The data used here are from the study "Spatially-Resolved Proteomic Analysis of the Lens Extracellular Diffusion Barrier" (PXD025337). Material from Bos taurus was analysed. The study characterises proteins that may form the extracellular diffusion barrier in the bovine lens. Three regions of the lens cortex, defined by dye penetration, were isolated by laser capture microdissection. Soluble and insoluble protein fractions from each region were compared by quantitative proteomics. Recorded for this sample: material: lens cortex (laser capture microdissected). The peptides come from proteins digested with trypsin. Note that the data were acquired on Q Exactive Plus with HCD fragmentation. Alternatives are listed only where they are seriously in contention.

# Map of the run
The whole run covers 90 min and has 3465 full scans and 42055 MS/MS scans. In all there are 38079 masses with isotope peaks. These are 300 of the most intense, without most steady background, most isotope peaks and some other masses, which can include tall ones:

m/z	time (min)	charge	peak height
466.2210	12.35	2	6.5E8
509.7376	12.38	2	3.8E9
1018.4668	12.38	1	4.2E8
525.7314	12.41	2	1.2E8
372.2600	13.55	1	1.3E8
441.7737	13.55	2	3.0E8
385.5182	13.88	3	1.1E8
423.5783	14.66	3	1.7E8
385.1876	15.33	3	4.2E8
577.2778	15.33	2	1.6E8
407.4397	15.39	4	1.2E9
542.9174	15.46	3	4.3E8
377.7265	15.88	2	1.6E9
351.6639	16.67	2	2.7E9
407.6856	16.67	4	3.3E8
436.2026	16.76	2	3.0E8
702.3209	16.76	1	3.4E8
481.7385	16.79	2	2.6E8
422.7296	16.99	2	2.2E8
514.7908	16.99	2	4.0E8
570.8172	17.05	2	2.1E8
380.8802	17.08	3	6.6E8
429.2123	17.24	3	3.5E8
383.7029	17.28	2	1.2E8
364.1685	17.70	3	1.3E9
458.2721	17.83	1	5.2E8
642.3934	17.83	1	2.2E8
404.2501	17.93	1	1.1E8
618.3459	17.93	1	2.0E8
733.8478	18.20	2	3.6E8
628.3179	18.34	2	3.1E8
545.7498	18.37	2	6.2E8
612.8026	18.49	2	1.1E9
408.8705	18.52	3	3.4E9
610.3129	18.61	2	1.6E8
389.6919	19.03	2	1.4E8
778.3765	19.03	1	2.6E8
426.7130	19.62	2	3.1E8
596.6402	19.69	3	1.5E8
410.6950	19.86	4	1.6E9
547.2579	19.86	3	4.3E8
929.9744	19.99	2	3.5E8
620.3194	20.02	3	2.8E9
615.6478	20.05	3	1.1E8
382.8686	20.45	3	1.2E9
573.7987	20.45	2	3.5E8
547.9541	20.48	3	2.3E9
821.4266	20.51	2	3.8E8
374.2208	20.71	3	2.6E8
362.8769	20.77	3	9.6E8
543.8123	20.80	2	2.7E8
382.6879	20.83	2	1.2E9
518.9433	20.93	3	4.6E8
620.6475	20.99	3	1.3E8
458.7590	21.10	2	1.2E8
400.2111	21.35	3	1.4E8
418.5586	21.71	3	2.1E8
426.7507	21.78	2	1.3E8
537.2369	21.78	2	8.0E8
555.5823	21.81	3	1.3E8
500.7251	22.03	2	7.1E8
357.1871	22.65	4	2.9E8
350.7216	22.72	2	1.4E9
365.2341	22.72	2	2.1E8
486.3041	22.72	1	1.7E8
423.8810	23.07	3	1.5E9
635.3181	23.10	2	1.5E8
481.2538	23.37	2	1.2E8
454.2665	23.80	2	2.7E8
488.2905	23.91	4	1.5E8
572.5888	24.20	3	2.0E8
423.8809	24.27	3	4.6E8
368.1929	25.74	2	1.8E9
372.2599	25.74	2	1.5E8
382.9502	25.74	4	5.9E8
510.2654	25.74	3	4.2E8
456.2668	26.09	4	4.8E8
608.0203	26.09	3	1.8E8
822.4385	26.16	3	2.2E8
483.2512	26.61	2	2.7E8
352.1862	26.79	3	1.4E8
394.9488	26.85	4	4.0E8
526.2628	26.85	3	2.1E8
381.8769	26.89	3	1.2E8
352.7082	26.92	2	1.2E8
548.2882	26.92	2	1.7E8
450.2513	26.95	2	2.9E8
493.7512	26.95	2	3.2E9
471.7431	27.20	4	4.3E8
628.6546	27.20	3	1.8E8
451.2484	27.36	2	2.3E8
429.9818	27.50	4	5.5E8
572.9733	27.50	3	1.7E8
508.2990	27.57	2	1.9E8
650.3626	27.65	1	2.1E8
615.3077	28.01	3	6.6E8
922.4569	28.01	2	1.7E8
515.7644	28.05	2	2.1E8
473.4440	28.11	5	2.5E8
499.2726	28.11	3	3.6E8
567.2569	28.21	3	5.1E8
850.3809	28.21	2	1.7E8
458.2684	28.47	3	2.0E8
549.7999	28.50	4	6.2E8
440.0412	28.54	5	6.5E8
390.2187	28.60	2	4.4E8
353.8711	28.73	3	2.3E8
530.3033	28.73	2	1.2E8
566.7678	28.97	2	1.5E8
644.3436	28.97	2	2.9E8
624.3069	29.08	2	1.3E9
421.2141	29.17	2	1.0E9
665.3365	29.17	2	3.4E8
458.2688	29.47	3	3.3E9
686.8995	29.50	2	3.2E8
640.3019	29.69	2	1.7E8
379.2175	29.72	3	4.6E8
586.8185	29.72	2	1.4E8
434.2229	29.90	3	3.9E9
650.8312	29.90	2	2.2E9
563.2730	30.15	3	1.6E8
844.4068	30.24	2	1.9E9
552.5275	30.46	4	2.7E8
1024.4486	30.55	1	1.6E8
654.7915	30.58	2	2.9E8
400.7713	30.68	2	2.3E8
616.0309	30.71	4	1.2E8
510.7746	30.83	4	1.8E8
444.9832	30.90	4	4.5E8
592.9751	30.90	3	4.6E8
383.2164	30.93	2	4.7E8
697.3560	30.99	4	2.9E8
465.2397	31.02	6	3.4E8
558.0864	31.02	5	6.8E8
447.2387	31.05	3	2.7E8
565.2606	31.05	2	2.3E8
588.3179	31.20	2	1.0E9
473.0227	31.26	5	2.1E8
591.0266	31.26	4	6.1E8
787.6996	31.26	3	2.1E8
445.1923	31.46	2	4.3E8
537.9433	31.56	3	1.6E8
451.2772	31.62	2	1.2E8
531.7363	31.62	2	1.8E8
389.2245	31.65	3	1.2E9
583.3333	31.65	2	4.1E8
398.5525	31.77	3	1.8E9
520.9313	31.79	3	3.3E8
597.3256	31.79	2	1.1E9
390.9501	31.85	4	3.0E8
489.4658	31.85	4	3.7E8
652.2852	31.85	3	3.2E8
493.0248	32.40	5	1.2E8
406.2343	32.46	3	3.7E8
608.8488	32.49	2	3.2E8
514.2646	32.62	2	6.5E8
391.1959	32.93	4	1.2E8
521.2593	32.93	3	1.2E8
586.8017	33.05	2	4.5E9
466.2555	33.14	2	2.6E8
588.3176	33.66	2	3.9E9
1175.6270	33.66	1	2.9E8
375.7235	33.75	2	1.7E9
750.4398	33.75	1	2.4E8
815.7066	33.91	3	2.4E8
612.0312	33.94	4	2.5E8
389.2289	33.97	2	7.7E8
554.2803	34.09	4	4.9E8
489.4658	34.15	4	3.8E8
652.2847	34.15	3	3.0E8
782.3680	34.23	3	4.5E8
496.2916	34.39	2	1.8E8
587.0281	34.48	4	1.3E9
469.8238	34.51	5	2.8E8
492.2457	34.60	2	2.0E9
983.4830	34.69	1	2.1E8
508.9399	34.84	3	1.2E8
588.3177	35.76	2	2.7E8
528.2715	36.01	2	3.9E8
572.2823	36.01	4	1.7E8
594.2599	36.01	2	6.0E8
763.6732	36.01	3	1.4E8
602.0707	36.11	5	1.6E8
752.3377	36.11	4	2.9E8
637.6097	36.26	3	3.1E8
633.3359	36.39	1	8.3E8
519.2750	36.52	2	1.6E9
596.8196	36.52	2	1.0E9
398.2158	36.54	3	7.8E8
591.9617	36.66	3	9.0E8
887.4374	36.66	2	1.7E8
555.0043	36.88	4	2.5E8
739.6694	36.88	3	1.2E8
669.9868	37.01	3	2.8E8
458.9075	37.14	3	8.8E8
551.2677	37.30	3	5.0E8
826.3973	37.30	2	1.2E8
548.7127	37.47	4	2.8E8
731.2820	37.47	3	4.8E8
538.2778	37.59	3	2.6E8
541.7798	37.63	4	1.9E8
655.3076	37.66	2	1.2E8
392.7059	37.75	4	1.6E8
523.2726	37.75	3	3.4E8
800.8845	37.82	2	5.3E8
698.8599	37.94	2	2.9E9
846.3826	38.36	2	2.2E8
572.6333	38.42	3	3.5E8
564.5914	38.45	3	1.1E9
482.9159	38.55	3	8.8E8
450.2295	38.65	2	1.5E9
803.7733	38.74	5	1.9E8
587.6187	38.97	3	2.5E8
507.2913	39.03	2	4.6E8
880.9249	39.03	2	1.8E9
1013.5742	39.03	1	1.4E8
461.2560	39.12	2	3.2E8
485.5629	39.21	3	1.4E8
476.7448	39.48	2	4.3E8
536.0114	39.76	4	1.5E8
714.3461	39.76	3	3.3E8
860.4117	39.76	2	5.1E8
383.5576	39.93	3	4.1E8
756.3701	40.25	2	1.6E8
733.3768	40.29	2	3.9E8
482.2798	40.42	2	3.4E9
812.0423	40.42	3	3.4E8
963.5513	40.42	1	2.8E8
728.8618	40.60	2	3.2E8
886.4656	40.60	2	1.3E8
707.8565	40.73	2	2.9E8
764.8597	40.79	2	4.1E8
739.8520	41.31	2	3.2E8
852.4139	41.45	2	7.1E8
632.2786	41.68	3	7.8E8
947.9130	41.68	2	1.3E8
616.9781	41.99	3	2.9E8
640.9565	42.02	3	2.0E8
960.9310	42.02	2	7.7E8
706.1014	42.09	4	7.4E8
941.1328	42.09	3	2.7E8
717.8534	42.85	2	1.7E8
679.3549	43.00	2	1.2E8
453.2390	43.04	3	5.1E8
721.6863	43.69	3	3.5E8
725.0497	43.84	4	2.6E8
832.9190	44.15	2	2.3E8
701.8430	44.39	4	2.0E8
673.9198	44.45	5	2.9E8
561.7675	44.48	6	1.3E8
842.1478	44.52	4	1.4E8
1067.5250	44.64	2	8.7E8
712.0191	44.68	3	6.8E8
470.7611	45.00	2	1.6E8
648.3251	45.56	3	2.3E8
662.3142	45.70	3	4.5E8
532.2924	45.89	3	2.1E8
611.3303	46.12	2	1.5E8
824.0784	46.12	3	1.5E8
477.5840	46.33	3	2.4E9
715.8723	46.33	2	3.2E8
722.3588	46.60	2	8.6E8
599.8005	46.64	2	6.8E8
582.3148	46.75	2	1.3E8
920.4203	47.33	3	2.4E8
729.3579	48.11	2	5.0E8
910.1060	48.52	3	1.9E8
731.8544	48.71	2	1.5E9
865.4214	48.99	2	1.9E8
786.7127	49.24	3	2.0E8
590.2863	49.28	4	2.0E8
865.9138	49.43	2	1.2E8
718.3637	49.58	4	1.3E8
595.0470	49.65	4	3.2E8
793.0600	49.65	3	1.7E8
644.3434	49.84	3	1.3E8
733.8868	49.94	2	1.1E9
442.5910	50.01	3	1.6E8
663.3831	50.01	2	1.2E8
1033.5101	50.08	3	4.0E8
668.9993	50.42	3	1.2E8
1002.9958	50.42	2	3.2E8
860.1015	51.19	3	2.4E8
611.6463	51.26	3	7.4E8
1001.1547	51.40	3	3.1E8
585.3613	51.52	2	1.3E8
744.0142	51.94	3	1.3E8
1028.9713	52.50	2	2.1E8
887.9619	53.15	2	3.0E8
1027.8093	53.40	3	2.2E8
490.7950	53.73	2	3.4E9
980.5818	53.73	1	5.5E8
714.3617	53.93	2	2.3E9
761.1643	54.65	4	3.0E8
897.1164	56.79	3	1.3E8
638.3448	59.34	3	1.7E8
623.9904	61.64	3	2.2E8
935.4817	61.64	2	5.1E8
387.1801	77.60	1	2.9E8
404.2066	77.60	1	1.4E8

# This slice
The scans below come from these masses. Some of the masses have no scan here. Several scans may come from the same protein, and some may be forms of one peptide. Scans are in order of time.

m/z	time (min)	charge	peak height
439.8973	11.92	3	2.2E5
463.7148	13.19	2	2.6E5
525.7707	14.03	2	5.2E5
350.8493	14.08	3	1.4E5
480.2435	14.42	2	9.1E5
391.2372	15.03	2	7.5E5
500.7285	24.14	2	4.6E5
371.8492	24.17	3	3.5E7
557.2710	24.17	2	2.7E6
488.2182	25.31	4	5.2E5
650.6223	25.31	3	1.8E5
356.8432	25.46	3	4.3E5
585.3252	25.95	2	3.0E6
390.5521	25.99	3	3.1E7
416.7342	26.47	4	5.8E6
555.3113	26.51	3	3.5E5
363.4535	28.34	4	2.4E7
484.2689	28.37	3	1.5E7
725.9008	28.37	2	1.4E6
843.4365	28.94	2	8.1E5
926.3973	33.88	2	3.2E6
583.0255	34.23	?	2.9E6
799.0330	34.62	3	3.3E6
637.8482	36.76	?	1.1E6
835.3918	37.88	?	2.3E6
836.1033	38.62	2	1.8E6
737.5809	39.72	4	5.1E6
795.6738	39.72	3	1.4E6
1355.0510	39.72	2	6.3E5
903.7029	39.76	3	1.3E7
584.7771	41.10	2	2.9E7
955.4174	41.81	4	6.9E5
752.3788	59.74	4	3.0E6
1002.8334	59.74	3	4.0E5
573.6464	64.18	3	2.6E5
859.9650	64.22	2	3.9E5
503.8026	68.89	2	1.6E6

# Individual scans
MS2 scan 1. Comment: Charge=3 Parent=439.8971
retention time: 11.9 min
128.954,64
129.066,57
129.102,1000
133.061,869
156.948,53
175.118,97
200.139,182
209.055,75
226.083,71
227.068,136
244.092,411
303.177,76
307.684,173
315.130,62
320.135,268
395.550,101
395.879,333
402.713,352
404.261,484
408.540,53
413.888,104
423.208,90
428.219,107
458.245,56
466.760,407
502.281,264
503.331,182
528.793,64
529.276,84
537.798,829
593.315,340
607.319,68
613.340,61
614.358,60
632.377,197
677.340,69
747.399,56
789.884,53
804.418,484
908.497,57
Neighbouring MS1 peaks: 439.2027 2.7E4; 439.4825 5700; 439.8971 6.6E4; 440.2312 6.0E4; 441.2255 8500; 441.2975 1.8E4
Annotation: 129.102 y1-H2O; 200.139 internal-AK; 226.083 b2-H2O; 227.068 b2-NH3; 244.092 b2; 307.684 y5-H2O^2; 315.130 b3; 402.713 y7^2; 404.261 y3; 458.245 y8-NH3^2; 466.760 y8^2; 502.281 y9^2; 503.331 y4; 528.793 y10-H2O^2; 537.798 y10^2; 593.315 y11-NH3^2; 614.358 y5-H2O; 632.377 y5; 747.399 y6; 804.418 y7
Interpretation: DQAAKGDEVTRK
Certainty: 99%
Runners-up: none

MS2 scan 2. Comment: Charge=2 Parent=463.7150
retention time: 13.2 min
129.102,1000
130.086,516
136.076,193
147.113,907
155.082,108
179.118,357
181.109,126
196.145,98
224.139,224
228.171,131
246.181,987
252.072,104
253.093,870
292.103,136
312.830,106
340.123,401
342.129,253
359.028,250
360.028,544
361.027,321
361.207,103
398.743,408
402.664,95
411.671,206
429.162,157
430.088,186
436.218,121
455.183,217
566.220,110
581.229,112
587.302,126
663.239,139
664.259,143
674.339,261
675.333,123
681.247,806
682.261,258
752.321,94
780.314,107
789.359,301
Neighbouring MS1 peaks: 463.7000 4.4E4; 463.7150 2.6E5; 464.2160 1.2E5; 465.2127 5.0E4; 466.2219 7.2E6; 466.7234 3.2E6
Annotation: 129.102 y1-H2O; 130.086 y1-NH3; 147.113 y1; 228.171 y2-H2O; 246.181 y2; 253.093 b2; 340.123 b3; 342.129 internal-PED; 361.207 y3; 429.162 internal-DSPE; 566.220 b5; 587.302 y5; 663.239 b6-H2O; 674.339 y6; 681.247 b6; 752.321 a7; 780.314 b7; 789.359 y7
Interpretation: HDSPEDVK
Certainty: 99%
Runners-up: none

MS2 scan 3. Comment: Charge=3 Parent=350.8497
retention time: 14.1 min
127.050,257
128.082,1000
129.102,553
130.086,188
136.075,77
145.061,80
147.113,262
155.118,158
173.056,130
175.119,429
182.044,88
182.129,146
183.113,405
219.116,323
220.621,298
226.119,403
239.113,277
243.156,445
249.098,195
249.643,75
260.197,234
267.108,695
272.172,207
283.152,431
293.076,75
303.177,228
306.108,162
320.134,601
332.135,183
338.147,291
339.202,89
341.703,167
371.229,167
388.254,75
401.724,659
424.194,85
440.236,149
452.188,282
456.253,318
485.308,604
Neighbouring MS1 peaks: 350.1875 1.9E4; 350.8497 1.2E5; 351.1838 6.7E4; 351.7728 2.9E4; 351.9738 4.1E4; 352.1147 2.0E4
Annotation: 129.102 y1-H2O; 130.086 y1-NH3; 147.113 y1; 239.113 a2; 243.156 y4^2; 249.098 b2-H2O; 260.197 y2; 267.108 b2; 320.134 b3-H2O; 338.147 b3; 339.202 internal-PQL; 371.229 y3-NH3; 388.254 y3; 424.194 a4; 452.188 b4; 485.308 y4
Interpretation: HEANNPQLK
Certainty: 99%
Runners-up: none

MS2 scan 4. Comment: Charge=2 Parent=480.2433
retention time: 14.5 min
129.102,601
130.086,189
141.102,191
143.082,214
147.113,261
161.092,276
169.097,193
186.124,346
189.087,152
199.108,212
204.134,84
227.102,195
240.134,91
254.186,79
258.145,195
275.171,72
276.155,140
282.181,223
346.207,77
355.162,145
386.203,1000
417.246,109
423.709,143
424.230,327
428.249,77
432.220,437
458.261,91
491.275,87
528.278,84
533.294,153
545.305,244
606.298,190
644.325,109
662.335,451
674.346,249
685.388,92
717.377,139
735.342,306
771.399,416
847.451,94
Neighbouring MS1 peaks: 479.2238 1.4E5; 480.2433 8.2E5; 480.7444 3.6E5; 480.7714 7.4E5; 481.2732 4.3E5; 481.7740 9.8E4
Annotation: nothing assigned
Interpretation: unknown

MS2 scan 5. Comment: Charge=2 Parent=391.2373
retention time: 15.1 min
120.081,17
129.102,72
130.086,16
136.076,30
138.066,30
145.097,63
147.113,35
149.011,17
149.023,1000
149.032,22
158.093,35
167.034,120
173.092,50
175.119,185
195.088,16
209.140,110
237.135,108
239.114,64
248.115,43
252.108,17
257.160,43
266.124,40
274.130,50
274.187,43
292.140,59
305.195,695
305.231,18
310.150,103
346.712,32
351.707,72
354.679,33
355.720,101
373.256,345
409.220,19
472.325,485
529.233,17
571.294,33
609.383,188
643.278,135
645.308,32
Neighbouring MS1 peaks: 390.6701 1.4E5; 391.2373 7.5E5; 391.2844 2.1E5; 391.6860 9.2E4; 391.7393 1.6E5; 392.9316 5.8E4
Annotation: 145.097 a2; 158.093 y1-NH3; 173.092 b2; 175.119 y1; 209.140 internal-HV-CO; 237.135 internal-HV; 239.114 internal-TH; 257.160 y2-NH3; 274.187 y2; 292.140 b3-H2O; 305.195 y5^2; 310.150 b3; 346.712 y6-H2O^2; 355.720 y6^2; 373.256 y3; 409.220 b4; 472.325 y4; 609.383 y5
Interpretation: ATHVVVR
Certainty: 99%
Runners-up: none

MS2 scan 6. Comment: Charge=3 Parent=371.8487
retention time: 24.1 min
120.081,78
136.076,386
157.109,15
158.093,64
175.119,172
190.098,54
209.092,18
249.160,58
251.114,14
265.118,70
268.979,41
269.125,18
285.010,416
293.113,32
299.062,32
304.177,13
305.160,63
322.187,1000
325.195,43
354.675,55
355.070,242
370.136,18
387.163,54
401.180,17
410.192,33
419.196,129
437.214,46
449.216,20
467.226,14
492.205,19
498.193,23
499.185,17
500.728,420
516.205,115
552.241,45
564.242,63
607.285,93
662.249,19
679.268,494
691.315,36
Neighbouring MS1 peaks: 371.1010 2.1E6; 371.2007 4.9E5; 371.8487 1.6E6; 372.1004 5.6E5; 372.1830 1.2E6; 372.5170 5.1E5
Annotation: 120.081 imm F; 136.076 imm Y; 157.109 y1-H2O; 158.093 y1-NH3; 175.119 y1; 249.160 a2; 265.118 internal-YE-CO; 293.113 internal-YE; 304.177 y2-H2O; 305.160 y2-NH3; 322.187 y2; 354.675 y5^2; 387.163 internal-RDD; 401.180 internal-ERD; 410.192 y6-H2O^2; 419.196 y6^2; 437.214 y3; 449.216 internal-YER; 500.728 y7^2; 516.205 internal-ERDD; 552.241 y4; 564.242 internal-YERD; 691.315 y5-NH3
Interpretation: IYERDDFR
Certainty: 99%
Runners-up: none

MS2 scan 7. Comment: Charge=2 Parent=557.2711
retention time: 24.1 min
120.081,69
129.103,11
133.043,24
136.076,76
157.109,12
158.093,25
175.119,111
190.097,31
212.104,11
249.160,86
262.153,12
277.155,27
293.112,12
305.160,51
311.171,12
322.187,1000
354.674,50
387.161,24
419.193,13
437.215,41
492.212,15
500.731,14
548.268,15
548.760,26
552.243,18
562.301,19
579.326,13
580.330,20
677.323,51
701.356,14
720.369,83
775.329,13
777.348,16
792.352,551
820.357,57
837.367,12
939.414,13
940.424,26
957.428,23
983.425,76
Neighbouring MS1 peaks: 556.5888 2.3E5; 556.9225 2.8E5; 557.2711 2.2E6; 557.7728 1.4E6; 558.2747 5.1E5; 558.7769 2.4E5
The same neutral mass as scan 6, in a different charge state and at about the same time. The peaks in common include that scan's y1, y2, y3, y4, y5^2, y6^2 and y7^2.
Annotation: 120.081 imm F; 136.076 imm Y; 157.109 y1-H2O; 158.093 y1-NH3; 175.119 y1; 249.160 a2; 277.155 b2; 293.112 internal-YE; 305.160 y2-NH3; 322.187 y2; 354.674 y5^2; 387.161 internal-RDD; 419.193 y6^2; 437.215 y3; 492.212 y7-NH3^2; 500.731 y7^2; 548.268 parent-H2O^2; 548.760 parent-NH3^2; 552.243 y4; 562.301 b4; 677.323 b5; 775.329 b6-NH3; 792.352 b6; 820.357 y6-NH3; 939.414 b7; 983.425 y7-NH3
Interpretation: IYERDDFR
Certainty: 99%
Runners-up: none

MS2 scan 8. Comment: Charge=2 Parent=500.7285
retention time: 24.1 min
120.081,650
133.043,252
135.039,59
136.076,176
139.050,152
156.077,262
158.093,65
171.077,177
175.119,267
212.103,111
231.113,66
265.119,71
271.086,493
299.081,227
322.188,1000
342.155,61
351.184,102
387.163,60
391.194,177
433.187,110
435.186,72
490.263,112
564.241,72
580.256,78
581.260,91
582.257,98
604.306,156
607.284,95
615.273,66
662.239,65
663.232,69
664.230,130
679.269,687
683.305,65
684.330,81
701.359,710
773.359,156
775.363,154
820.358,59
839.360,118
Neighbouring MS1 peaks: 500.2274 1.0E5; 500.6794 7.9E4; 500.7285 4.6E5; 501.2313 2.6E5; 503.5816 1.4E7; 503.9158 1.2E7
Relative to scan 7, this peptide measures about 113.09 Da lighter. Shared peaks include scan 7's y1 and y2. Shifted by that mass: scan 7's b5 to 564.241 (b4 here), b6 to 679.269 (b5 here).
Annotation: 120.081 imm F; 136.076 imm Y; 158.093 y1-NH3; 175.119 y1; 265.119 a2; 322.188 y2; 387.163 internal-RDD; 564.241 b4; 662.239 b5-NH3; 679.269 b5; 820.358 y6-NH3
Interpretation: YERDDFR
Certainty: 85%
Runners-up: anything else (15%)

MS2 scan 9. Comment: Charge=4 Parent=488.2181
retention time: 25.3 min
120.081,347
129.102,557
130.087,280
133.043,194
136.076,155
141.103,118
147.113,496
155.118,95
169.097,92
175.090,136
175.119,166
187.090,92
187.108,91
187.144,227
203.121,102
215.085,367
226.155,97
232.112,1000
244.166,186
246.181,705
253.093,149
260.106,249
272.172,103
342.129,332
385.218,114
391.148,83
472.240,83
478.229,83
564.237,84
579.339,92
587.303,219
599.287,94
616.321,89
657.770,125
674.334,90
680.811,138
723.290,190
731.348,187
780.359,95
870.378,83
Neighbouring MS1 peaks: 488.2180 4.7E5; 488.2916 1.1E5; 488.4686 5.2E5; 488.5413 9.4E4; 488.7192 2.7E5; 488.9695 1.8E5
Compared with scan 2, this peptide measures about 1023.43 Da heavier. Shared peaks include scan 2's y1, y2, y5 and y6.
Annotation: 129.102 y1-H2O; 130.087 y1-NH3; 133.043 a1; 136.076 imm Y; 147.113 y1; 232.112 a2; 246.181 y2; 253.093 internal-HD; 260.106 b2; 342.129 internal-PED; 391.148 b3; 472.240 y4-H2O; 587.303 y5; 674.334 y6; 680.811 y11^2; 780.359 y13^2
Interpretation: C[+57.0215]VMAQYN[+0.9840]RHDSPEDVK
Certainty: 95%
Runners-up: none

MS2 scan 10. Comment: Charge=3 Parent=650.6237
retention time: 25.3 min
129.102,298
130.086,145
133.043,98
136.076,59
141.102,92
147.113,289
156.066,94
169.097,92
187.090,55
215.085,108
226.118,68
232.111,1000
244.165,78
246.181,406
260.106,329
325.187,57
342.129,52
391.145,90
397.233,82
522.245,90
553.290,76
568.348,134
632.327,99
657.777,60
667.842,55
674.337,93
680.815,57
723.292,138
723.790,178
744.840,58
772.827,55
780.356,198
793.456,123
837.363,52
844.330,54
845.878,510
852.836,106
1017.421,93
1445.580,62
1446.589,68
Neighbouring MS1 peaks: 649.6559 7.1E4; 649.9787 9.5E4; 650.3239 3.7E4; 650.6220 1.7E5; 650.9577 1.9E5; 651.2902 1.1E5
Annotation: 129.102 y1-H2O; 130.086 y1-NH3; 133.043 a1; 136.076 imm Y; 147.113 y1; 232.111 a2; 246.181 y2; 260.106 b2; 342.129 internal-PED; 391.145 b3; 674.337 y6; 680.815 y11^2; 744.840 y12^2; 780.356 y13^2; 837.363 y14-NH3^2; 844.330 b14-NH3^2; 845.878 y14^2; 852.836 b14^2
Interpretation: C[+57.0215]VMAQYN[+0.9840]RHDSPEDVK
Certainty: 40%
Runners-up: anything else (60%)

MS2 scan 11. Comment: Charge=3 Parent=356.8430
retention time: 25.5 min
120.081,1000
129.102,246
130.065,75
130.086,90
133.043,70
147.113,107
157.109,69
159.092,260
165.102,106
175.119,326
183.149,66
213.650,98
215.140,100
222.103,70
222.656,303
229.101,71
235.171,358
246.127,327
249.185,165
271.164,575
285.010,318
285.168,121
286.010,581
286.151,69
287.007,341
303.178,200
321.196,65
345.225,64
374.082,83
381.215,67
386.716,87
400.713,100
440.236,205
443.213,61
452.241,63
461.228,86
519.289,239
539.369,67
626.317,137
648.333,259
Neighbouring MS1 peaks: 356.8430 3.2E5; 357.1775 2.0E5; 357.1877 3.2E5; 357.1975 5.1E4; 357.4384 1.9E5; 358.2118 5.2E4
Annotation: 120.081 imm F; 129.102 y1-H2O; 130.086 y1-NH3; 133.043 imm C(cam); 147.113 y1; 381.215 y6^2; 461.228 y7^2; 519.289 y4; 648.333 y5
Interpretation: FC[+57.0215]LESERK
Certainty: 99%
Runners-up: none

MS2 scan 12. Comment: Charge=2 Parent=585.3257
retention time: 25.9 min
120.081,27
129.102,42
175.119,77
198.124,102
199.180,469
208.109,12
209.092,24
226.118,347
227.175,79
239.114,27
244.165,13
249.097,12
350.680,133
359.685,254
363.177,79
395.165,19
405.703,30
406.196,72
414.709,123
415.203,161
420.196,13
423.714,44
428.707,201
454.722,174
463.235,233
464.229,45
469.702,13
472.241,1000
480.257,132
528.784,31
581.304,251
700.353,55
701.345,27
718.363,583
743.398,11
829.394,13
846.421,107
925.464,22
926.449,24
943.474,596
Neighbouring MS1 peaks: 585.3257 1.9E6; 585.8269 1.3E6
Annotation: 120.081 imm F; 175.119 y1; 198.124 internal-PQ-CO; 199.180 a2; 226.118 internal-PQ; 227.175 b2; 239.114 internal-HT; 350.680 y6-H2O^2; 359.685 y6^2; 363.177 internal-PQH; 414.709 y7-H2O^2; 415.203 y7-NH3^2; 423.714 y7^2; 472.241 y8^2; 480.257 y4; 528.784 y9^2; 581.304 y5; 700.353 y6-H2O; 718.363 y6; 829.394 y7-NH3; 846.421 y7; 925.464 y8-H2O; 926.449 y8-NH3; 943.474 y8
Interpretation: LIPQHTGTFR
Certainty: 99%
Runners-up: none

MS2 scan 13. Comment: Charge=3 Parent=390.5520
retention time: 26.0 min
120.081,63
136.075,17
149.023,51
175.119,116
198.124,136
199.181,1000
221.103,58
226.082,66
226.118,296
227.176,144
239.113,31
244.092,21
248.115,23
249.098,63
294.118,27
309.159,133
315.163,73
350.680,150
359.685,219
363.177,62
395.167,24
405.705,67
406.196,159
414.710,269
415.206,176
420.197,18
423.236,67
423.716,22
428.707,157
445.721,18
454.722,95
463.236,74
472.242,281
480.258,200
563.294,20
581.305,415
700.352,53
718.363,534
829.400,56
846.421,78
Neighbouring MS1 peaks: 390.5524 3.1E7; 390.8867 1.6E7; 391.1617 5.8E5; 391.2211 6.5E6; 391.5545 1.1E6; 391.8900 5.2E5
Same neutral mass as scan 12, at another charge and at about the same time. Shared peaks include that scan's y1, y4, y5, y6, y6^2, y7, y7^2 and y8^2.
Annotation: 120.081 imm F; 175.119 y1; 198.124 internal-PQ-CO; 199.181 a2; 221.103 internal-HT-H2O; 226.118 internal-PQ; 227.176 b2; 239.113 internal-HT; 315.163 y8^3; 350.680 y6-H2O^2; 359.685 y6^2; 363.177 internal-PQH; 414.710 y7-H2O^2; 415.206 y7-NH3^2; 423.236 y3; 423.716 y7^2; 463.236 y4-NH3; 472.242 y8^2; 480.258 y4; 563.294 y5-H2O; 581.305 y5; 700.352 y6-H2O; 718.363 y6; 829.400 y7-NH3; 846.421 y7
Interpretation: LIPQHTGTFR
Certainty: 99%
Runners-up: none

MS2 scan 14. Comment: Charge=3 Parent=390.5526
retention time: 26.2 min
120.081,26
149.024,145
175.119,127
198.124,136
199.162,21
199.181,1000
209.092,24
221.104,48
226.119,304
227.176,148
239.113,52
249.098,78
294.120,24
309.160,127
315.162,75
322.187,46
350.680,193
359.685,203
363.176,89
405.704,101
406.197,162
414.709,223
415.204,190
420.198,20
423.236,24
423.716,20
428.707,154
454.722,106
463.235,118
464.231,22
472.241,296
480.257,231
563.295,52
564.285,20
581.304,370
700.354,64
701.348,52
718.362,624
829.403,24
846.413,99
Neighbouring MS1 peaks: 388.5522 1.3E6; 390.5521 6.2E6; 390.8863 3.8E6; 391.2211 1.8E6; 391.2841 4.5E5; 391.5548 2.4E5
The same neutral mass as scan 12, at another charge and at about the same time. Recurring here: scan 12's b2, y1, y4, y5, y6, y6^2, y7^2 and y8^2.
Annotation: 120.081 imm F; 175.119 y1; 198.124 internal-PQ-CO; 199.181 a2; 221.104 internal-HT-H2O; 226.119 internal-PQ; 227.176 b2; 239.113 internal-HT; 315.162 y8^3; 322.187 y2; 350.680 y6-H2O^2; 359.685 y6^2; 363.176 internal-PQH; 414.709 y7-H2O^2; 415.204 y7-NH3^2; 423.236 y3; 423.716 y7^2; 463.235 y4-NH3; 472.241 y8^2; 480.257 y4; 563.295 y5-H2O; 581.304 y5; 700.354 y6-H2O; 718.362 y6; 829.403 y7-NH3
Interpretation: LIPQHTGTFR
Certainty: 99%
Runners-up: none

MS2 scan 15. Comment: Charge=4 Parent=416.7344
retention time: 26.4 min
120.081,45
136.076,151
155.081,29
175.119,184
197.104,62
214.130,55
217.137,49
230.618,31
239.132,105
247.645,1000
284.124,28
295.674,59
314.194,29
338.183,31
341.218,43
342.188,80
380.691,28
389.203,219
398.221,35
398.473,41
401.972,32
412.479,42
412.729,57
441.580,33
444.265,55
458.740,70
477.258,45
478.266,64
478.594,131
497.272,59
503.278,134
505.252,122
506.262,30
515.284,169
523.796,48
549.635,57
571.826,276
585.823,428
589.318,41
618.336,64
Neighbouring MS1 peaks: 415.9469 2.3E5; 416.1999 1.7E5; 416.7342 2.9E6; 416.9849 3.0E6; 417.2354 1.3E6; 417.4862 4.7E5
Annotation: 136.076 imm Y; 155.081 internal-PG; 175.119 y1; 197.104 b2-NH3; 214.130 b2; 239.132 y3-NH3^2; 247.645 y3^2; 284.124 internal-PGE; 314.194 a3; 342.188 b3; 380.691 y6-NH3^2; 389.203 y6^2; 412.479 parent-NH3^4; 412.729 parent-NH3^4 iso1; 441.580 y10^3; 444.265 b7^2; 458.740 y7-NH3^2; 477.258 y3-NH3; 497.272 b12^3; 505.252 b4; 515.284 y8-NH3^2; 523.796 y8^2; 571.826 y9-NH3^2; 585.823 b10^2; 618.336 b5
Interpretation: GRQYLLRPGEYRR
Certainty: 99%
Runners-up: none

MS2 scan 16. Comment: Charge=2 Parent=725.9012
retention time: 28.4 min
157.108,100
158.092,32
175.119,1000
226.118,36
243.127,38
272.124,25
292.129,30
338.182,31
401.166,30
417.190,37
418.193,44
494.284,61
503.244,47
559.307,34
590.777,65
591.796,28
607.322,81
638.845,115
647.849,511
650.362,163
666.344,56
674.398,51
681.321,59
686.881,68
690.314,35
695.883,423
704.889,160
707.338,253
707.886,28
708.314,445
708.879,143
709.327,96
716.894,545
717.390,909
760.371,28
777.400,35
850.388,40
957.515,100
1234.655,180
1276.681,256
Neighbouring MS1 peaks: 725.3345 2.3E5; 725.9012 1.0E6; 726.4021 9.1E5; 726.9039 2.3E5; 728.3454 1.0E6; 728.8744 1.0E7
Annotation: 157.108 y1-H2O; 158.092 y1-NH3; 175.119 y1; 292.129 b2; 494.284 y3; 638.845 b10^2; 674.398 b5; 716.894 parent-H2O^2; 717.390 parent-NH3^2; 760.371 y6-NH3; 777.400 y6; 957.515 b8; 1276.681 b10
Interpretation: QYLLRPGEYRR
Certainty: 90%
Runners-up: none

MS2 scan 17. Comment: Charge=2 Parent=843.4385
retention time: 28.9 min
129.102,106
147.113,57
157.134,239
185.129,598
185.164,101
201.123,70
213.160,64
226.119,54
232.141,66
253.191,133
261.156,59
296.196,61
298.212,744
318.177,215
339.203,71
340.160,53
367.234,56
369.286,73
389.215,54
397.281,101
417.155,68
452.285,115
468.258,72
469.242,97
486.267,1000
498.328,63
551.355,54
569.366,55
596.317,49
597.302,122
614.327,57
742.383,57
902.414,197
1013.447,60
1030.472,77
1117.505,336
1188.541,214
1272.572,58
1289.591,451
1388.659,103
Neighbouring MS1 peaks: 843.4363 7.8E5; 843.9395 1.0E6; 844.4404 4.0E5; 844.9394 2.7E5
Annotation: 129.102 y1-H2O; 147.113 y1; 157.134 a2; 185.129 b2; 185.164 internal-LV-CO; 201.123 internal-VT; 213.160 internal-LV; 226.119 internal-QP; 261.156 y2; 298.212 b3; 318.177 y3; 340.160 internal-PAGN; 369.286 a4; 389.215 y4; 397.281 b4; 417.155 internal-QC[+57.0215]Q; 469.242 y5-NH3; 486.267 y5; 498.328 b5; 551.355 b6-H2O; 569.366 b6; 597.302 y6-NH3; 614.327 y6; 742.383 y7; 902.414 y8; 1013.447 y9-NH3; 1030.472 y9; 1117.505 y10; 1188.541 y11; 1272.572 y12-NH3; 1289.591 y12; 1388.659 y13
Interpretation: ALLVTASQC[+57.0215]QQPAGNK
Certainty: 99%
Runners-up: none

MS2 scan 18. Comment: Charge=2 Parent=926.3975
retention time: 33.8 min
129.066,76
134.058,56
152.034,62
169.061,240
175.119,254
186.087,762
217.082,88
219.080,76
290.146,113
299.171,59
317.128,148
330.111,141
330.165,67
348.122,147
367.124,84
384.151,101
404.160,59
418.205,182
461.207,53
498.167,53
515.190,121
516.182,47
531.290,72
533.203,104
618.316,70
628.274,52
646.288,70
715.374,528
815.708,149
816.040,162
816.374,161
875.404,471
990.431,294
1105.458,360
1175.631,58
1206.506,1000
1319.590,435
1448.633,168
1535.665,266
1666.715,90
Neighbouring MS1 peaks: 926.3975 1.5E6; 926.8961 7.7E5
Annotation: 169.061 b2-NH3; 175.119 y1; 186.087 b2; 217.082 internal-SE; 219.080 internal-MS; 290.146 y2; 317.128 b3; 330.111 internal-MSE-H2O; 330.165 internal-SEI; 348.122 internal-MSE; 404.160 b4; 418.205 y3; 461.207 internal-MSEI; 515.190 b5-H2O; 531.290 y4; 533.203 b5; 618.316 y5; 628.274 b6-H2O; 646.288 b6; 715.374 y6; 875.404 y7; 990.431 y8; 1105.458 y9; 1206.506 y10; 1319.590 y11; 1448.633 y12; 1535.665 y13; 1666.715 y14
Interpretation: GQMSEITDDC[+57.0215]PSLQDR
Certainty: 99%
Runners-up: none

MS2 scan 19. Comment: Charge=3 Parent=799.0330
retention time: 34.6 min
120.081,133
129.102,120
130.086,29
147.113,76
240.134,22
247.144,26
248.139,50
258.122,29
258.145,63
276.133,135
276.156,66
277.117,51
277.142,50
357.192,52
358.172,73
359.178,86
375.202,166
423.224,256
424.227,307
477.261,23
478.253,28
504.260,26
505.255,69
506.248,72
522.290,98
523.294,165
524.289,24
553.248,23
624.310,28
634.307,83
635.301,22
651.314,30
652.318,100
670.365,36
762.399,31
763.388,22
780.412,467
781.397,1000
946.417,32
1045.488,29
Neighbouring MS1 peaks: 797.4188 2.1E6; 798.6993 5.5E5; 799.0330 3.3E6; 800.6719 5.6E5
Annotation: 120.081 imm F; 129.102 y1-H2O; 130.086 y1-NH3; 147.113 y1; 248.139 a2; 258.122 b2-H2O; 258.145 y2-H2O; 276.133 b2; 276.156 y2; 624.310 y5; 651.314 b5; 946.417 y16^2
Interpretation: KM[+15.9949]EVFDDDVPSFHAHGYQEK
Certainty: 40%
Runners-up: anything else (60%)

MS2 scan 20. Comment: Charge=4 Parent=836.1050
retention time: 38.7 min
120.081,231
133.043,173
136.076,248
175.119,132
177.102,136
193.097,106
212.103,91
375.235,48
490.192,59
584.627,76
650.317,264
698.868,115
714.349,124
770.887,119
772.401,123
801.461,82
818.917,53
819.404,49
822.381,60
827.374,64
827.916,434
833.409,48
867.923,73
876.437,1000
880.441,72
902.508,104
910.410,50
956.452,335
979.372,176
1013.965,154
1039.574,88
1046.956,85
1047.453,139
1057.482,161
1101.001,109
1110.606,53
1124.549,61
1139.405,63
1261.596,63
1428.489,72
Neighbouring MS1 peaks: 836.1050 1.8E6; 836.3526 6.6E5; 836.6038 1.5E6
Annotation: 120.081 imm F; 133.043 imm C(cam); 136.076 imm Y; 175.119 y1; 177.102 a2; 212.103 internal-PN; 375.235 y3; 490.192 b8^2; 584.627 y14^3; 650.317 y10^2; 714.349 y11^2; 770.887 y12^2; 819.404 y13-NH3^2; 827.916 y13^2; 867.923 y14-NH3^2; 876.437 y14^2; 956.452 y15^2; 979.372 b8; 1013.965 y16^2; 1057.482 y17^2; 1101.001 y18^2; 1139.405 b9; 1428.489 b12
Interpretation: GFQGHC[+57.0215]YEC[+57.0215]SSDC[+57.0215]PNLQPYFSRC[+57.0215]NSIR isolated at M+2
Certainty: 90%
Runners-up: none

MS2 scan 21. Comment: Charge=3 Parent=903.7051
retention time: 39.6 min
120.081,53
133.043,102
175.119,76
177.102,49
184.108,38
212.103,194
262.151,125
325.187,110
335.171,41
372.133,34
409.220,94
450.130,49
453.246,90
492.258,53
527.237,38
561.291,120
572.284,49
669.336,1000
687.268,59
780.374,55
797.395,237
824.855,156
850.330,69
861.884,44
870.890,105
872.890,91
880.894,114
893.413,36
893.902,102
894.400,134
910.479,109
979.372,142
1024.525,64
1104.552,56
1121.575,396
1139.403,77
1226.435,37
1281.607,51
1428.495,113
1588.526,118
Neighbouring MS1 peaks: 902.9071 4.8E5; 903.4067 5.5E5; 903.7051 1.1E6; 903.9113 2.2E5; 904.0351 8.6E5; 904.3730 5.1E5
Annotation: 120.081 imm F; 133.043 imm C(cam); 175.119 y1; 177.102 a2; 184.108 internal-PN-CO; 212.103 internal-PN; 262.151 y2; 325.187 internal-PNL; 335.171 y5^2; 372.133 internal-C[+57.0215]PN; 409.220 y3; 450.130 internal-C[+57.0215]SSD; 453.246 internal-PNLQ; 527.237 b5; 561.291 y9^2; 572.284 y4; 669.336 y5; 687.268 b6; 780.374 y6-NH3; 797.395 y6; 850.330 b7; 910.479 y7; 979.372 b8; 1024.525 y8; 1104.552 y9-NH3; 1121.575 y9; 1139.403 b9; 1226.435 b10; 1281.607 y10; 1428.495 b12; 1588.526 b13
Interpretation: GFQGHC[+57.0215]YEC[+57.0215]SSDC[+57.0215]PNLQPYFSR
Certainty: 99%
Runners-up: none

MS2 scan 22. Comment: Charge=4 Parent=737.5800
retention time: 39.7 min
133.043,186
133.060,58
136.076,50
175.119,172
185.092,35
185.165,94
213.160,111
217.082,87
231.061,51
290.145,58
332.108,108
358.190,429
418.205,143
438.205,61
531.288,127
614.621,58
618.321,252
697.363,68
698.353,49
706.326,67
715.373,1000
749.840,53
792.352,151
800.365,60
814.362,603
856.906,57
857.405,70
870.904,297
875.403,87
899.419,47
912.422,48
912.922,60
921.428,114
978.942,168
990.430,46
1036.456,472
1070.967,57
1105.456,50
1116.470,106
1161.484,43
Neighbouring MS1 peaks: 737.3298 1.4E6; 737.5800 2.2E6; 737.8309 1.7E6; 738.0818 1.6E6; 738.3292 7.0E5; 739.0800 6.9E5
Annotation: 133.043 imm C(cam); 136.076 imm Y; 175.119 y1; 185.092 internal-PS; 217.082 internal-SE; 231.061 internal-DD; 290.145 y2; 332.108 internal-TDD; 358.190 y6^2; 418.205 y3; 438.205 y7^2; 531.288 y4; 614.621 b15^3; 618.321 y5; 697.363 y6-H2O; 698.353 y6-NH3; 706.326 b11^2; 715.373 y6; 749.840 b12^2; 792.352 b6; 814.362 b13^2; 870.904 b14^2; 875.403 y7; 912.422 b15-H2O^2; 912.922 b15-NH3^2; 921.428 b15^2; 978.942 b16^2; 990.430 y8; 1036.456 b17^2; 1105.456 y9; 1116.470 b18^2
Interpretation: IYERDDFRGQMSEITDDC[+57.0215]PSLQDR isolated at M+1
Certainty: 99%
Runners-up: none

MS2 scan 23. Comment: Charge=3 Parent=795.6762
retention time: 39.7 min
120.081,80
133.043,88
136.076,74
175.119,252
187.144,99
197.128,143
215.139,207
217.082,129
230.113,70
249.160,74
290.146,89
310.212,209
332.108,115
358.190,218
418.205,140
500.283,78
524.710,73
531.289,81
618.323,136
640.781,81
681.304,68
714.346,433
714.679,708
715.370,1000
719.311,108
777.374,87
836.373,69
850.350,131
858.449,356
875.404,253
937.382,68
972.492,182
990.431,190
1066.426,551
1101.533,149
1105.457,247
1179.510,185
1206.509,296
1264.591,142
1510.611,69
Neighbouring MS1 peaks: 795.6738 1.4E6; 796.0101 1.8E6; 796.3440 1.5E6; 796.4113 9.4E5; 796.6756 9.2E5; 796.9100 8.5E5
Compared with scan 18, this peptide measures about 533.23 Da heavier. The peaks in common include scan 18's y3, y4, y5, y6, y7, y8, y9 and y10. Shifted by that mass: that scan's b2 to 719.311 (b6 here), b3 to 850.350 (b7 here), b4 to 937.382 (b8 here), b5 to 1066.426 (b9 here), b6 to 1179.510 (b10 here).
Annotation: 120.081 imm F; 133.043 imm C(cam); 175.119 y1; 187.144 internal-IT-CO; 197.128 internal-IT-H2O; 215.139 internal-IT; 217.082 internal-SE; 290.146 y2; 332.108 internal-TDD; 358.190 y6^2; 418.205 y3; 524.710 b9-H2O^2; 531.289 y4; 618.323 y5; 640.781 b11^2; 715.370 y6; 719.311 b6; 850.350 b7; 875.404 y7; 937.382 b8; 990.431 y8; 1066.426 b9; 1105.457 y9; 1179.510 b10; 1206.509 y10; 1510.611 b13
Interpretation: DDFRGQMSEITDDC[+57.0215]PSLQDR
Certainty: 99%
Runners-up: none

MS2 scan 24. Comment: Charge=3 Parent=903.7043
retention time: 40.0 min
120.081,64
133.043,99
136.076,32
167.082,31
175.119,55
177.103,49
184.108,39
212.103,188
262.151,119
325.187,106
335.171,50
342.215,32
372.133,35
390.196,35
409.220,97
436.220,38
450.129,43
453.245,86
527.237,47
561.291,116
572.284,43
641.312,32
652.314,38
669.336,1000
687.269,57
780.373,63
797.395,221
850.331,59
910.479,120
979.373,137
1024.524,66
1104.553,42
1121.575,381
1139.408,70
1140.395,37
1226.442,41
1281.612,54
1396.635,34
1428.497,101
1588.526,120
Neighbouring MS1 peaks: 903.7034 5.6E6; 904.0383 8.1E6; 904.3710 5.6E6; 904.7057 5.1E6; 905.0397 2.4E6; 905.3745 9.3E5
The same precursor as scan 21 and at about the same time. Shared peaks include that scan's y5, y5^2, y6, y7, y8, y9, y9^2 and y10.
Annotation: 120.081 imm F; 133.043 imm C(cam); 136.076 imm Y; 175.119 y1; 177.103 a2; 184.108 internal-PN-CO; 212.103 internal-PN; 262.151 y2; 325.187 internal-PNL; 335.171 y5^2; 372.133 internal-C[+57.0215]PN; 390.196 y6-H2O^2; 409.220 y3; 450.129 internal-C[+57.0215]SSD; 453.245 internal-PNLQ; 527.237 b5; 561.291 y9^2; 572.284 y4; 641.312 y10^2; 652.314 y5-NH3; 669.336 y5; 687.269 b6; 780.373 y6-NH3; 797.395 y6; 850.331 b7; 910.479 y7; 979.373 b8; 1024.524 y8; 1104.553 y9-NH3; 1121.575 y9; 1139.408 b9; 1226.442 b10; 1281.612 y10; 1396.635 y11; 1428.497 b12; 1588.526 b13
Interpretation: GFQGHC[+57.0215]YEC[+57.0215]SSDC[+57.0215]PNLQPYFSR
Certainty: 99%
Runners-up: none

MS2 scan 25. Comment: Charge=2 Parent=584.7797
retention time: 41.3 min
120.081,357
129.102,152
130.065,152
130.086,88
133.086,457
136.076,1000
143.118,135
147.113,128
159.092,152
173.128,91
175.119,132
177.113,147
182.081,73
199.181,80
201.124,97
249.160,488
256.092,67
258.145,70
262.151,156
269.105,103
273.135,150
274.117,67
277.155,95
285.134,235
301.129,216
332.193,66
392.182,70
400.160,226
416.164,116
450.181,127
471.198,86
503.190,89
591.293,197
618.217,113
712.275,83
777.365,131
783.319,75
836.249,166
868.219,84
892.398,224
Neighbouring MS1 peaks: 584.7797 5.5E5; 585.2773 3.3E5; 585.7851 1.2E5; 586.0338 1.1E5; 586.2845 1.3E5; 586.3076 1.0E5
Annotation: 129.102 y1-H2O; 130.086 y1-NH3; 136.076 imm Y; 147.113 y1; 159.092 imm W; 201.124 y2-NH3; 249.160 a2; 277.155 b2; 332.193 y3; 392.182 b3; 591.293 y6; 777.365 y7; 892.398 y8
Interpretation: YLDWGAMNAK
Certainty: 99%
Runners-up: none

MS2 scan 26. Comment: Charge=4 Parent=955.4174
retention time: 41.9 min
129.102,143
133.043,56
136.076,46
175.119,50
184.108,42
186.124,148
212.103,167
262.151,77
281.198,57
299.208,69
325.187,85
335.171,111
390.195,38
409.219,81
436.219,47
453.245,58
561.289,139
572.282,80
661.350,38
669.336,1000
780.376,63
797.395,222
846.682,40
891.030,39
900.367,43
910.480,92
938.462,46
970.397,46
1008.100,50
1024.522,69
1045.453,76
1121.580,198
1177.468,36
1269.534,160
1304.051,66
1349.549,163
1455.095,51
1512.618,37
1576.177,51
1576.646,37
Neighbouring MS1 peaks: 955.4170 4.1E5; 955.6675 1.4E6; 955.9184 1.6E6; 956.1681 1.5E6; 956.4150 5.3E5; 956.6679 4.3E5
Compared with scan 21, the neutral mass is about 1109.55 Da heavier. Shared peaks include that scan's y4, y5, y5^2, y6, y7, y8, y9 and y9^2.
Annotation: 133.043 imm C(cam); 136.076 imm Y; 175.119 y1; 184.108 internal-PN-CO; 186.124 b2; 212.103 internal-PN; 262.151 y2; 281.198 b3-H2O; 299.208 b3; 325.187 internal-PNL; 335.171 y5^2; 390.195 y6-H2O^2; 409.219 y3; 453.245 internal-PNLQ; 561.289 y9^2; 572.282 y4; 669.336 y5; 797.395 y6; 846.682 b21^3; 910.480 y7; 970.397 b24^3; 1008.100 b25^3; 1024.522 y8; 1121.580 y9; 1269.534 b21^2; 1349.549 b22^2; 1455.095 b24^2
Interpretation: GKITFYEDRGFQGHC[+57.0215]YEC[+57.0215]SSDC[+57.0215]PNLQPYFSR
Certainty: 90%
Runners-up: none

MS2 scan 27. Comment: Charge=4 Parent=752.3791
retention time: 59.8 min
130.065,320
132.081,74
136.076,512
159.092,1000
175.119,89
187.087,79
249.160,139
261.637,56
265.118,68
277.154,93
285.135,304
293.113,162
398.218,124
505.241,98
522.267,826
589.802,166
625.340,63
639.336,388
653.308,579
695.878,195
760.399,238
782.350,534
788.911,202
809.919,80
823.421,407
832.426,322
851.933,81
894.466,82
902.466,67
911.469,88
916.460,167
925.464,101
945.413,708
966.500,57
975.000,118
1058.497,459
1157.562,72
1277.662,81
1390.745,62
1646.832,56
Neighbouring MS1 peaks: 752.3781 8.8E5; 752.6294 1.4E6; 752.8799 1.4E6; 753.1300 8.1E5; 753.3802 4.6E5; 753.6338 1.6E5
Annotation: 136.076 imm Y; 159.092 imm W; 175.119 y1; 249.160 internal-LY-CO; 261.637 y4^2; 265.118 internal-YE-CO; 277.154 internal-LY; 285.135 b2; 293.113 internal-YE; 398.218 b3; 505.241 y4-NH3; 522.267 y4; 589.802 b10^2; 639.336 b11^2; 653.308 y5; 695.878 b12^2; 760.399 b13^2; 782.350 y6; 788.911 b14^2; 823.421 b15-H2O^2; 832.426 b15^2; 916.460 b16-H2O^2; 925.464 b16^2; 945.413 y7; 975.000 b17^2; 1058.497 y8; 1157.562 y9; 1277.662 b11; 1390.745 b12
Interpretation: FHLTEVHSLNVLEGSWVLYEMPSYR
Certainty: 99%
Runners-up: none

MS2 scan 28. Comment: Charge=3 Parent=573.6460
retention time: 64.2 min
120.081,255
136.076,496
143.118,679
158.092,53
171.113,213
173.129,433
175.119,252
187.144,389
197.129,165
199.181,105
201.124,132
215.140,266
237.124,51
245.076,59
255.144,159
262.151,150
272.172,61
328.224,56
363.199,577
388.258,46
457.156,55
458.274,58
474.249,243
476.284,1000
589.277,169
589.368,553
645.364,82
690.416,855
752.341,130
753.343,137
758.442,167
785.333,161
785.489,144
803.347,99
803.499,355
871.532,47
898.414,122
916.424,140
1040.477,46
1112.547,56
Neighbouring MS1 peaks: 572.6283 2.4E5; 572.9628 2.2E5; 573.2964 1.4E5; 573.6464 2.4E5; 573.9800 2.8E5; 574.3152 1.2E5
Annotation: 143.118 a2; 158.092 y1-NH3; 171.113 b2; 175.119 y1; 187.144 internal-TI-CO; 197.129 internal-TI-H2O; 215.140 internal-TI; 245.076 internal-DE; 262.151 y2; 328.224 internal-TIL; 363.199 y3; 458.274 y4-H2O; 476.284 y4; 589.368 y5; 690.416 y6; 785.333 b8-H2O; 785.489 y7-H2O; 803.347 b8; 803.499 y7; 898.414 b9-H2O; 916.424 b9; 1112.547 b11-H2O
Interpretation: GLGTDEETILTLLTSR
Certainty: 99%
Runners-up: none

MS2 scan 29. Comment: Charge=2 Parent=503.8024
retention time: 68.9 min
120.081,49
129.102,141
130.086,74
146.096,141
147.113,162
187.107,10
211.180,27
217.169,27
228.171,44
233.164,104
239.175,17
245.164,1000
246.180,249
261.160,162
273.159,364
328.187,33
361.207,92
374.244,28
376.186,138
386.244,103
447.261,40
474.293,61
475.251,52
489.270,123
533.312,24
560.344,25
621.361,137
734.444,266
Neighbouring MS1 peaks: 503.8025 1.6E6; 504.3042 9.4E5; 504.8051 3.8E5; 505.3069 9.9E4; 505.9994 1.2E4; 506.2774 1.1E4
Annotation: nothing assigned
Interpretation: none found

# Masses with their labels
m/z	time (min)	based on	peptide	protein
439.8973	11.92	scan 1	DQAAKGDEVTRK	PAIP1
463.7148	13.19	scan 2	HDSPEDVK	STIP1
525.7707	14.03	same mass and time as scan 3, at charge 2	HEANNPQLK	STIP1
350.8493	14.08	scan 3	HEANNPQLK	STIP1
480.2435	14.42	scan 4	unassigned	-
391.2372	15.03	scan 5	ATHVVVR	DDAH1
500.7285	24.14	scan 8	YERDDFR	CRYGB (or a close relative)
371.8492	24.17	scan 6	IYERDDFR	CRYGB (or a close relative)
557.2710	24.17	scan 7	IYERDDFR	CRYGB (or a close relative)
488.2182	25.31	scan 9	C[+57.0215]VMAQYN[+0.9840]RHDSPEDVK	STIP1
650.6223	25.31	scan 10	C[+57.0215]VMAQYN[+0.9840]RHDSPEDVK (only a guess)	STIP1, if the peptide is right
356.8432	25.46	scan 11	FC[+57.0215]LESERK	PAIP1
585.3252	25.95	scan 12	LIPQHTGTFR	CRYGB (or a close relative)
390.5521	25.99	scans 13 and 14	LIPQHTGTFR	CRYGB (or a close relative)
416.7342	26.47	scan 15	GRQYLLRPGEYRR	CRYGB (or a close relative)
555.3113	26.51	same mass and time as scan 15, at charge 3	GRQYLLRPGEYRR	CRYGB (or a close relative)
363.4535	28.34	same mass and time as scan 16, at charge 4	QYLLRPGEYRR	CRYGB (or a close relative)
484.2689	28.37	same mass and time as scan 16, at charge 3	QYLLRPGEYRR	CRYGB (or a close relative)
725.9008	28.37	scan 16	QYLLRPGEYRR	CRYGB (or a close relative)
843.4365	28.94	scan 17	ALLVTASQC[+57.0215]QQPAGNK	CAP1
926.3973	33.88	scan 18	GQMSEITDDC[+57.0215]PSLQDR	CRYGB (or a close relative)
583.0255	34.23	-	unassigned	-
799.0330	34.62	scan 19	KM[+15.9949]EVFDDDVPSFHAHGYQEK (only a guess)	-
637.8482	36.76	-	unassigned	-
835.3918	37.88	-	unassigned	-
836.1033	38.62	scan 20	GFQGHC[+57.0215]YEC[+57.0215]SSDC[+57.0215]PNLQPYFSRC[+57.0215]NSIR isolated at M+2	CRYGB
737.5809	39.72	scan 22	IYERDDFRGQMSEITDDC[+57.0215]PSLQDR isolated at M+1	CRYGB (or a close relative)
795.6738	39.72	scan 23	DDFRGQMSEITDDC[+57.0215]PSLQDR	CRYGB (or a close relative)
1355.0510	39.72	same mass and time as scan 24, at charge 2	GFQGHC[+57.0215]YEC[+57.0215]SSDC[+57.0215]PNLQPYFSR	CRYGB
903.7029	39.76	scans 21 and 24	GFQGHC[+57.0215]YEC[+57.0215]SSDC[+57.0215]PNLQPYFSR	CRYGB
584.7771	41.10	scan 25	YLDWGAMNAK	CRYGB (or a close relative)
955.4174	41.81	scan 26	GKITFYEDRGFQGHC[+57.0215]YEC[+57.0215]SSDC[+57.0215]PNLQPYFSR	CRYGB
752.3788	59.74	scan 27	FHLTEVHSLNVLEGSWVLYEMPSYR	CRYGB
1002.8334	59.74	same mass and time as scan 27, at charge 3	FHLTEVHSLNVLEGSWVLYEMPSYR	CRYGB
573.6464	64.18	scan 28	GLGTDEETILTLLTSR	ANXA5
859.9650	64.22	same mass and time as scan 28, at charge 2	GLGTDEETILTLLTSR	ANXA5
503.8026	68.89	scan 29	unassigned	-

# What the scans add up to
- Scans 1 and 11: 2 peptides of Polyadenylate-binding protein-interacting protein 1 (PAIP1, A5PKG2). These scans cover residues 175-186 and 390-397 of its 400 residues.
- Scans 2, 3 and 9: 3 peptides of Stress-induced-phosphoprotein 1 (STIP1, Q3ZBZ8). These scans cover residues 101-109 and 471-486 of its 543 residues. Scan 10 may belong here too.
- Scans 6, 7, 8, 12, 13, 14, 15, 16, 18, 20, 21, 22, 23, 24, 25, 26 and 27: 13 peptides of Gamma-crystallin B (CRYGB, P02526). These scans cover residues 2-37, 81-90 and 93-164 of its 175 residues. 9 of the peptides could also come from a close relative.